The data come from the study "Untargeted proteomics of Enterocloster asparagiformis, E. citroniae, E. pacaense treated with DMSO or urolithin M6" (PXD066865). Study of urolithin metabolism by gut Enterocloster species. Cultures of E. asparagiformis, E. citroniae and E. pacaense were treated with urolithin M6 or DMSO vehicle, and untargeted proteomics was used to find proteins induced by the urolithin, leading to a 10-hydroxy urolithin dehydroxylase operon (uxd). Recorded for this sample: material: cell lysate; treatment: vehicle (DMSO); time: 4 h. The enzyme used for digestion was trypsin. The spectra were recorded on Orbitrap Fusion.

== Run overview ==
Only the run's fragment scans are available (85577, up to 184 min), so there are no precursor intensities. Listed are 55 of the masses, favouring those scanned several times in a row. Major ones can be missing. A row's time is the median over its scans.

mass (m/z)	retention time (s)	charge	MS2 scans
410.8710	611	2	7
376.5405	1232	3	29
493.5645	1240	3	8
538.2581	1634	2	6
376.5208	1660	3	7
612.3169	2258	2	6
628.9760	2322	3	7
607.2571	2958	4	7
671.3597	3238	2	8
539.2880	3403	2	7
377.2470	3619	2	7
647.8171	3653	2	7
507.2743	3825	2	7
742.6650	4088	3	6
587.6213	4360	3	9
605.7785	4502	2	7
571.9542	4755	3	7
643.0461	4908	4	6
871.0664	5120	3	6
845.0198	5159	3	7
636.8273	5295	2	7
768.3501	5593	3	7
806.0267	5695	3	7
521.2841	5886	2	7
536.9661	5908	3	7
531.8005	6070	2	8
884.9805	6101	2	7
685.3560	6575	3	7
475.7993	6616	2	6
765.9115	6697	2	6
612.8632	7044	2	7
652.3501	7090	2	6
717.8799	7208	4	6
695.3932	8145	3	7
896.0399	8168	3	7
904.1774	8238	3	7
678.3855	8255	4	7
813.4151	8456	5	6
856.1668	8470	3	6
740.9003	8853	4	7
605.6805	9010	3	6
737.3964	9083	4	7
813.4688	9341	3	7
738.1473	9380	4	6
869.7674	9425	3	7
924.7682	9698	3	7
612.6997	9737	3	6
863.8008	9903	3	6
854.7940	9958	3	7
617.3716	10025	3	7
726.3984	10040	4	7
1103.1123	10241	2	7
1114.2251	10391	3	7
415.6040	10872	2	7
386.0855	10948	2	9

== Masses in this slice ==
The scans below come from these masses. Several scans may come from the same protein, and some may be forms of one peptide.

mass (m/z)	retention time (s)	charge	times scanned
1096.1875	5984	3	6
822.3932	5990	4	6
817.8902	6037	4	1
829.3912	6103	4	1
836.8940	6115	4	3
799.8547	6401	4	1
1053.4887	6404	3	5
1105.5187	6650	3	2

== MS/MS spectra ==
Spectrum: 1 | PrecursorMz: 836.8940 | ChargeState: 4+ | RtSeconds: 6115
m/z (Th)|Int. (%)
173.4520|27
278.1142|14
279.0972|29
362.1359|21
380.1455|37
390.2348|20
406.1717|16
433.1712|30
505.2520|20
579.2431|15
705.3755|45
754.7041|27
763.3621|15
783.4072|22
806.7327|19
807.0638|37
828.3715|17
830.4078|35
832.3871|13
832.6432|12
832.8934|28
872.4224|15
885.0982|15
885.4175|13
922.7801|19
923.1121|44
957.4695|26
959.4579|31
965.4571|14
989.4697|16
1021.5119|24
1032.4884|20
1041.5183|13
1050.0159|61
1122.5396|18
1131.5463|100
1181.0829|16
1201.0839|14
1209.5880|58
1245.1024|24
Peak identities: internal-GGY (278.11), b2 (279.10), b3-H2O (362.14), b3 (380.15), y3 (390.23), internal-QGGY (406.17), b4-H2O (433.17), y4 (505.25), b5 (579.24), y6 (705.38), y21+++ (754.70), y23+++ (806.73), y23+++ M+1 (807.06), y24+++ (830.41), precursor-H2O++++ (832.39), precursor-NH3++++ (832.64), precursor-NH3++++ M+1 (832.89), y16++ (872.42), y27+++ (922.78), y27+++ M+1 (923.11), y18++ (957.47), y28+++ (965.46), y19++ (1021.51), y20-NH3++ (1041.52), y20++ (1050.02), y21-H2O++ (1122.54), y21++ (1131.55), y22++ (1181.08), y23-NH3++ (1201.08), y23++ (1209.59), y24++ (1245.10)
ID: YDTAQGGYAGVYGQGLHTVEAGEDSITVDGK[Carboxymethyl]K
ID confidence: very weak, 35%
From: Glyceraldehyde-3-phosphate dehydrogenase (gap, A0ABV1D812, Enterocloster hominis), if the peptide is right

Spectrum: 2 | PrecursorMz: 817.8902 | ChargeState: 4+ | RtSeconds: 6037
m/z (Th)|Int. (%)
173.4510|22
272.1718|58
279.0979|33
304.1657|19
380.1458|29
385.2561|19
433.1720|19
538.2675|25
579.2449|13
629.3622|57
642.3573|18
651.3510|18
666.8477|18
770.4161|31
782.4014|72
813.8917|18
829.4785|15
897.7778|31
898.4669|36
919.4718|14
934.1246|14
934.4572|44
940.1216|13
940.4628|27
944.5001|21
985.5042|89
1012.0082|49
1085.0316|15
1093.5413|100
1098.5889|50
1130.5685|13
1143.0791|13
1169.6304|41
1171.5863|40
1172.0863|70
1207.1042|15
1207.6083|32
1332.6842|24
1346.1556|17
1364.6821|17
Peak identities: b2 (279.10), b3 (380.15), b4-H2O (433.17), b5 (579.24), y6 (629.36), y8 (829.48), y18++ (919.47), y28+++ (940.12), y28+++ M+1 (940.46), y9 (944.50), y20++ (1012.01), y21-NH3++ (1085.03), y21++ (1093.54), y11 (1130.57), y22++ (1143.08), y23++ (1171.59), y23++ M+1 (1172.09), y24++ (1207.10), y24++ M+1 (1207.61)
ID: YDTAQGGYAGVYGQGLHTVEAGEDSITVD[Dehydrated]GKK
ID confidence: very weak, 35%
From: Glyceraldehyde-3-phosphate dehydrogenase (gap, A0ABV1D812, Enterocloster hominis), if the peptide is right

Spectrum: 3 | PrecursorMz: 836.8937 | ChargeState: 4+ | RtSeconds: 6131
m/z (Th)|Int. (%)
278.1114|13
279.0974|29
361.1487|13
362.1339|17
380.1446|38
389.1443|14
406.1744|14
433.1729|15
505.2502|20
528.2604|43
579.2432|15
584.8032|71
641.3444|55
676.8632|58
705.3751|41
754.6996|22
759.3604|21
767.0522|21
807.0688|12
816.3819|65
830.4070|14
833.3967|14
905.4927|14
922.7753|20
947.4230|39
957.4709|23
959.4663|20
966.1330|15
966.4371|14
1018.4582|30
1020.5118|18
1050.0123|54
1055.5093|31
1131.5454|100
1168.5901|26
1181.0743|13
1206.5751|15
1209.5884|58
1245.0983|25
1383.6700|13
Peak identities: internal-GGY (278.11), b2 (279.10), b3-H2O (362.13), b3 (380.14), b4-H2O (433.17), b5 (579.24), y6 (705.38), y21+++ (754.70), y24+++ (830.41), y8 (905.49), y27+++ (922.78), y18++ (957.47), y9 (1020.51), y20++ (1050.01), y21++ (1131.55), y22++ (1181.07), y11 (1206.58), y23++ (1209.59), y24++ (1245.10), y27++ (1383.67)
ID: YDTAQGGYAGVYGQGLHTVEAGEDSITVDGK[Carboxymethyl]K
ID confidence: very weak, 35%
From: Glyceraldehyde-3-phosphate dehydrogenase (gap, A0ABV1D812, Enterocloster hominis), if the peptide is right

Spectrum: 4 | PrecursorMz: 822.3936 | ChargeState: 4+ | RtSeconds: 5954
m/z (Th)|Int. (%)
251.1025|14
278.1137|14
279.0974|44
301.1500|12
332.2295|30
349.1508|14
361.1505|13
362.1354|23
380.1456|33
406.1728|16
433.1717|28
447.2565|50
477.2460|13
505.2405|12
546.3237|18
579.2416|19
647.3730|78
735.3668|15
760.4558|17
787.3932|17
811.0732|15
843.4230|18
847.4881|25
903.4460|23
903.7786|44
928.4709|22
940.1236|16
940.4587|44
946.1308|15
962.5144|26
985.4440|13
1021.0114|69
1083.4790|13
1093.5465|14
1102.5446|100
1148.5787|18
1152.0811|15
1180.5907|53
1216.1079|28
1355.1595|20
Peak identities: a2 (251.10), internal-GGY (278.11), b2 (279.10), internal-TAQ (301.15), y3 (332.23), internal-YGQ (349.15), b3-H2O (362.14), b3 (380.15), internal-QGGY (406.17), b4-H2O (433.17), y4 (447.26), y5 (546.32), b5 (579.24), y6 (647.37), y21+++ (735.37), y7 (760.46), y23+++ (787.39), y24+++ (811.07), y16++ (843.42), y8 (847.49), y27+++ (903.45), y27+++ M+1 (903.78), y18++ (928.47), y28+++ (946.13), y9 (962.51), y20++ (1021.01), b11 (1083.48), y21-H2O++ (1093.55), y21++ (1102.54), y11 (1148.58), y22++ (1152.08), y23++ (1180.59), y24++ (1216.11)
ID: YDTAQGGYAGVYGQGLHTVEAGEDSITVDGKK
ID confidence: very strong, 99%
From: Glyceraldehyde-3-phosphate dehydrogenase (gap, A0ABV1D812, Enterocloster hominis)

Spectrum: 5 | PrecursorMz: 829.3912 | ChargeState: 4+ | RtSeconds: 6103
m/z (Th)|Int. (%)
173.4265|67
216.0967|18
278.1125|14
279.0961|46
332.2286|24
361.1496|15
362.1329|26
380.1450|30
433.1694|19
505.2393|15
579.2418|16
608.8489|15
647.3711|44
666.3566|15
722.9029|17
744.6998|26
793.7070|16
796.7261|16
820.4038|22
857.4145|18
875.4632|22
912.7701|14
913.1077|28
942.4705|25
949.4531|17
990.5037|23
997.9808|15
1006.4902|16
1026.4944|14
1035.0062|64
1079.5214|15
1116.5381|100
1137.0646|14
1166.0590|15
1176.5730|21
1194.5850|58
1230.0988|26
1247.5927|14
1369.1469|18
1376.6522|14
Compared with scan 4, this peptide measures about 27.99 Da heavier. Recurring here: scan 4's b2, b3, b5, y3 and y6. Moved by the same mass, divided by the ion's charge: that scan's y9 to 990.50, y11 to 1176.57, y16++ to 857.41, y18++ to 942.47, y20++ to 1035.01.
Peak identities: internal-GGY (278.11), b2 (279.10), y3 (332.23), b3-H2O (362.13), b3 (380.15), b4-H2O (433.17), b5 (579.24), y6 (647.37), y21+++ (744.70), y23+++ (796.73), y24+++ (820.40), y16++ (857.41), y27+++ (912.77), y27+++ M+1 (913.11), y18++ (942.47), y9 (990.50), y19-NH3++ (997.98), y19++ (1006.49), y20-NH3++ (1026.49), y20++ (1035.01), y21++ (1116.54), y22++ (1166.06), y11 (1176.57), y23++ (1194.59), y24++ (1230.10), y12 (1247.59), y13 (1376.65)
ID: YDTAQGGYAGVYGQGLHTVEAGEDS[Formyl]ITVDGKK
ID confidence: strong, 85%
From: Glyceraldehyde-3-phosphate dehydrogenase (gap, A0ABV1D812, Enterocloster hominis)

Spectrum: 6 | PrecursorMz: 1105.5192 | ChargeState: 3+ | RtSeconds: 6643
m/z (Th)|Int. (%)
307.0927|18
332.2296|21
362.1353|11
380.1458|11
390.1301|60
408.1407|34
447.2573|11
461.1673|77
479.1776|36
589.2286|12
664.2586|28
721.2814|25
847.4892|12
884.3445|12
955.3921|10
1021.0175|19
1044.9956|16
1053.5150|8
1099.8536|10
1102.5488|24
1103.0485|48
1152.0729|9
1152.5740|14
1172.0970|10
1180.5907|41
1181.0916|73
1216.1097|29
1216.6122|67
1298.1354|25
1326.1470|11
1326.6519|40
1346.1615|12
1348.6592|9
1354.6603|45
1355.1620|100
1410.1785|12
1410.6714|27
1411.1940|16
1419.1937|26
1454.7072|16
Peak identities: b2 (307.09), y3 (332.23), a3 (380.15), b3-H2O (390.13), b3 (408.14), y4 (447.26), b4-H2O (461.17), b4 (479.18), b5-H2O (589.23), b6 (664.26), b7 (721.28), y8 (847.49), b8 (884.34), y20++ (1021.02), precursor-NH3+++ (1099.85), y21++ (1102.55), y21++ M+1 (1103.05), y22++ (1152.07), y22++ M+1 (1152.57), y23++ (1180.59), y23++ M+1 (1181.09), y24++ (1216.11), y24++ M+1 (1216.61), y26++ (1326.15), y27-NH3++ (1346.16), y13 (1348.66), y27++ (1354.66), y27++ M+1 (1355.16), y28-NH3++ (1410.18), y28-NH3++ M+1 (1410.67)
ID: [Formyl]-YDTAQGGYAGVYGQGLHTVEAGEDSITVDGKK
ID confidence: weak, 40%
From: Glyceraldehyde-3-phosphate dehydrogenase (gap, A0ABV1D812, Enterocloster hominis), if the peptide is right

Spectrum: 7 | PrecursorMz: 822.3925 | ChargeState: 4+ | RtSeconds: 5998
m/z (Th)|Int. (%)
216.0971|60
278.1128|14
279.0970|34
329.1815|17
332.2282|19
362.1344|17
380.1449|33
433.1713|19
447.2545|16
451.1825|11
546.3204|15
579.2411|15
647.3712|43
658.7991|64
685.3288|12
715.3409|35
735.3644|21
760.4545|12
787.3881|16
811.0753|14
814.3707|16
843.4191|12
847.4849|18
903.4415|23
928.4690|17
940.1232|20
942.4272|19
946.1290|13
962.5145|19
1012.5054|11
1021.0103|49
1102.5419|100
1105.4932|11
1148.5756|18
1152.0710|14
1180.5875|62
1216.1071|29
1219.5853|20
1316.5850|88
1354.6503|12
The same precursor as scan 4. The peaks in common include that scan's y21+++, y22++, y23++, y23+++, y24++, y24+++, y27+++ and y28+++.
Peak identities: internal-GGY (278.11), b2 (279.10), y3 (332.23), b3-H2O (362.13), b3 (380.14), b4-H2O (433.17), y4 (447.25), b4 (451.18), y5 (546.32), b5 (579.24), y6 (647.37), y21+++ (735.36), y7 (760.45), y23+++ (787.39), y24+++ (811.08), y16++ (843.42), y8 (847.48), y27+++ (903.44), y18++ (928.47), y28+++ (946.13), y9 (962.51), y20-NH3++ (1012.51), y20++ (1021.01), y21++ (1102.54), y11 (1148.58), y22++ (1152.07), y23++ (1180.59), y24++ (1216.11), y27++ (1354.65)
ID: YDTAQGGYAGVYGQGLHTVEAGEDSITVDGKK
ID confidence: very strong, 99%
From: Glyceraldehyde-3-phosphate dehydrogenase (gap, A0ABV1D812, Enterocloster hominis)

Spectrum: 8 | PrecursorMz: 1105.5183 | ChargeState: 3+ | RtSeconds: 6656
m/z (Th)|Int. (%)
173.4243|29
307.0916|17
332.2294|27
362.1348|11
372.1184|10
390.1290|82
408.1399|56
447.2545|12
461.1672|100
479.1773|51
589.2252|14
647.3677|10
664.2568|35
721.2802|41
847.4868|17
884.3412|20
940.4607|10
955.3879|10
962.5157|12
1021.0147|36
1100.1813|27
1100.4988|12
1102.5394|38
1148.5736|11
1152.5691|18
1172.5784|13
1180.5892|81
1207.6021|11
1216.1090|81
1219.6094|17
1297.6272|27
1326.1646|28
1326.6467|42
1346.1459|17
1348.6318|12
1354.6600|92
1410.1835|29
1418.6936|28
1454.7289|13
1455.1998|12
Against scan 4, this peptide measures about 27.99 Da heavier. Shared peaks include scan 4's y6, y8, y9, y11, y20++, y21++, y23++ and y24++. Moved by the same mass: that scan's b2 to 307.09, b3 to 408.14.
Peak identities: b2 (307.09), y3 (332.23), b3-H2O (390.13), b3 (408.14), y4 (447.25), b4-H2O (461.17), b4 (479.18), b5-H2O (589.23), y6 (647.37), b6 (664.26), b7 (721.28), y8 (847.49), b8 (884.34), b9 (955.39), y9 (962.52), y20++ (1021.01), y21++ (1102.54), y11 (1148.57), y23++ (1180.59), y24-NH3++ (1207.60), y24++ (1216.11), y12 (1219.61), y25++ (1297.63), y26++ (1326.16), y27-NH3++ (1346.15), y27++ (1354.66), y28-NH3++ (1410.18), y28++ (1418.69)
ID: [Formyl]-YDTAQGGYAGVYGQGLHTVEAGEDSITVDGKK
ID confidence: strong, 90%
From: Glyceraldehyde-3-phosphate dehydrogenase (gap, A0ABV1D812, Enterocloster hominis)

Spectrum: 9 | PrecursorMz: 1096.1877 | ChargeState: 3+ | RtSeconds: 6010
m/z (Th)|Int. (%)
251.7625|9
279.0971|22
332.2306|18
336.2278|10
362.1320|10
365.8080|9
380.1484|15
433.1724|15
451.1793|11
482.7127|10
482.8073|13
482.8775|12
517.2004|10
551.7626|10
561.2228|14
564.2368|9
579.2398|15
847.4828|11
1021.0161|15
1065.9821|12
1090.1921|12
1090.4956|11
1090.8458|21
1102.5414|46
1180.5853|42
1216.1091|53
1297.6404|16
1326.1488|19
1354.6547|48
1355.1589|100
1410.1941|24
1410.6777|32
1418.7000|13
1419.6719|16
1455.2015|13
Same neutral mass as scan 7, in a different charge state and at about the same time. The peaks in common include that scan's b5, y3, y8, y20++, y21++, y23++, y24++ and y27++.
Peak identities: b2 (279.10), y3 (332.23), b3-H2O (362.13), b3 (380.15), b4-H2O (433.17), b4 (451.18), b5-H2O (561.22), b5 (579.24), y8 (847.48), y20++ (1021.02), precursor-H2O+++ (1090.19), precursor-NH3+++ (1090.50), y21++ (1102.54), y23++ (1180.59), y24++ (1216.11), y25++ (1297.64), y26++ (1326.15), y27++ (1354.65), y27++ M+1 (1355.16), y28-NH3++ (1410.19), y28++ (1418.70)
ID: YDTAQGGYAGVYGQGLHTVEAGEDSITVDGKK
ID confidence: strong, 90%
From: Glyceraldehyde-3-phosphate dehydrogenase (gap, A0ABV1D812, Enterocloster hominis)

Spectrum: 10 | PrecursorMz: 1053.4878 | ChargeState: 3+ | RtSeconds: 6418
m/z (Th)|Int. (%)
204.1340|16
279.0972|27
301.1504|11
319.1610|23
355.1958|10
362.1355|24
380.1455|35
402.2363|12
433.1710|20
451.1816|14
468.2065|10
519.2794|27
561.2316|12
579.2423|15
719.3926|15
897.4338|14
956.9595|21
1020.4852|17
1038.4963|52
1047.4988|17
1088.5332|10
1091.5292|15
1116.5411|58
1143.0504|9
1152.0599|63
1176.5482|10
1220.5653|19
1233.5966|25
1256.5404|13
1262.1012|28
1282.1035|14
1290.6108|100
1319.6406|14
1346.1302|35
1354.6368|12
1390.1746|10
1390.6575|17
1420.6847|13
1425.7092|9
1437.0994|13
Compared with scan 7, the neutral mass is about 128.10 Da lighter. Recurring here: that scan's b2, b3, b4 and b5. Shifted by that mass: that scan's y3 to 204.13 (y2 here), y4 to 319.16 (y3 here), y6 to 519.28 (y5 here), y8 to 719.39 (y7 here), y11 to 1020.49 (y10 here).
Peak identities: y2 (204.13), b2 (279.10), y3-H2O (301.15), y3 (319.16), b3-H2O (362.14), b3 (380.15), b4-H2O (433.17), b4 (451.18), y5 (519.28), b5-H2O (561.23), b5 (579.24), y7 (719.39), y19++ (956.96), y10 (1020.49), y20++ (1038.50), y11 (1091.53), y22++ (1116.54), y23-H2O++ (1143.05), y23++ (1152.06), y12 (1220.57), y24++ (1233.60), y25++ (1262.10), y26-NH3++ (1282.10), y26++ (1290.61), y13 (1319.64), y27-NH3++ (1346.13), y27++ (1354.64), y28++ (1390.17), y14 (1420.68)
ID: YDTAQGGYAGVYGQGLHTVEAGEDSITVDGK
ID confidence: very strong, 99%
From: Glyceraldehyde-3-phosphate dehydrogenase (gap, A0ABV1D812, Enterocloster hominis)

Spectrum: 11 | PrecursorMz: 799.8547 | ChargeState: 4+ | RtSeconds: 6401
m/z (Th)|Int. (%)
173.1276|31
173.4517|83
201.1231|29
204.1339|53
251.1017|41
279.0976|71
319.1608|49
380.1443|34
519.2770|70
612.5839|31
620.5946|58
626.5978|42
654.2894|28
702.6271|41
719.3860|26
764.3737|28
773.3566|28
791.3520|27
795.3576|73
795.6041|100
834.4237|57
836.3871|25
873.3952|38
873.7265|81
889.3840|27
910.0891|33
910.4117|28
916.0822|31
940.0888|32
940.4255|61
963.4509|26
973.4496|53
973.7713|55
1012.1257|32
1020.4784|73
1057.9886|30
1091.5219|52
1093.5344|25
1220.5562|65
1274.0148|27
Peak identities: internal-TV-CO (173.13), internal-TV (201.12), y2 (204.13), a2 (251.10), b2 (279.10), y3 (319.16), b3 (380.14), y5 (519.28), y7 (719.39), precursor-H2O++++ (795.36), precursor-NH3++++ (795.60), y8 (834.42), y26+++ (873.40), y26+++ M+1 (873.73), y27+++ (916.08), y9 (963.45), y29+++ (973.45), y10 (1020.48), y11 (1091.52), b25-H2O++ (1274.01)
ID: YDTAQGGYAGVYGQGLHTVEAGEDSITVDGK plus a calcium ion in place of two protons (+37.947 Da), site not determined
ID confidence: weak, 40%
From: Glyceraldehyde-3-phosphate dehydrogenase (gap, A0ABV1D812, Enterocloster hominis), if the peptide is right

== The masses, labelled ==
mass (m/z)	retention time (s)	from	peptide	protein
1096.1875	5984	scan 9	YDTAQGGYAGVYGQGLHTVEAGEDSITVDGKK	gap
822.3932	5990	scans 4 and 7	YDTAQGGYAGVYGQGLHTVEAGEDSITVDGKK	gap
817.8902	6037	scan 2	YDTAQGGYAGVYGQGLHTVEAGEDSITVD[Dehydrated]GKK (only a guess)	gap, if the peptide is right
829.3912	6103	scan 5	YDTAQGGYAGVYGQGLHTVEAGEDS[Formyl]ITVDGKK	gap
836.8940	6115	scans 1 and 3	YDTAQGGYAGVYGQGLHTVEAGEDSITVDGK[Carboxymethyl]K (only a guess)	gap, if the peptide is right
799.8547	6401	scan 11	YDTAQGGYAGVYGQGLHTVEAGEDSITVDGK plus a calcium ion in place of two protons (+37.947 Da), site not determined (only a guess)	gap, if the peptide is right
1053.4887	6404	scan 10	YDTAQGGYAGVYGQGLHTVEAGEDSITVDGK	gap
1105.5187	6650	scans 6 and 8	[Formyl]-YDTAQGGYAGVYGQGLHTVEAGEDSITVDGKK	gap

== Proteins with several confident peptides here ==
- Scans 4, 5, 7, 8, 9 and 10: 2 peptides of Glyceraldehyde-3-phosphate dehydrogenase (gap, A0ABV1D812, Enterocloster hominis). These scans cover residues 47-78 of its 343 residues. Scans 1, 2, 3, 6 and 11 may belong here too.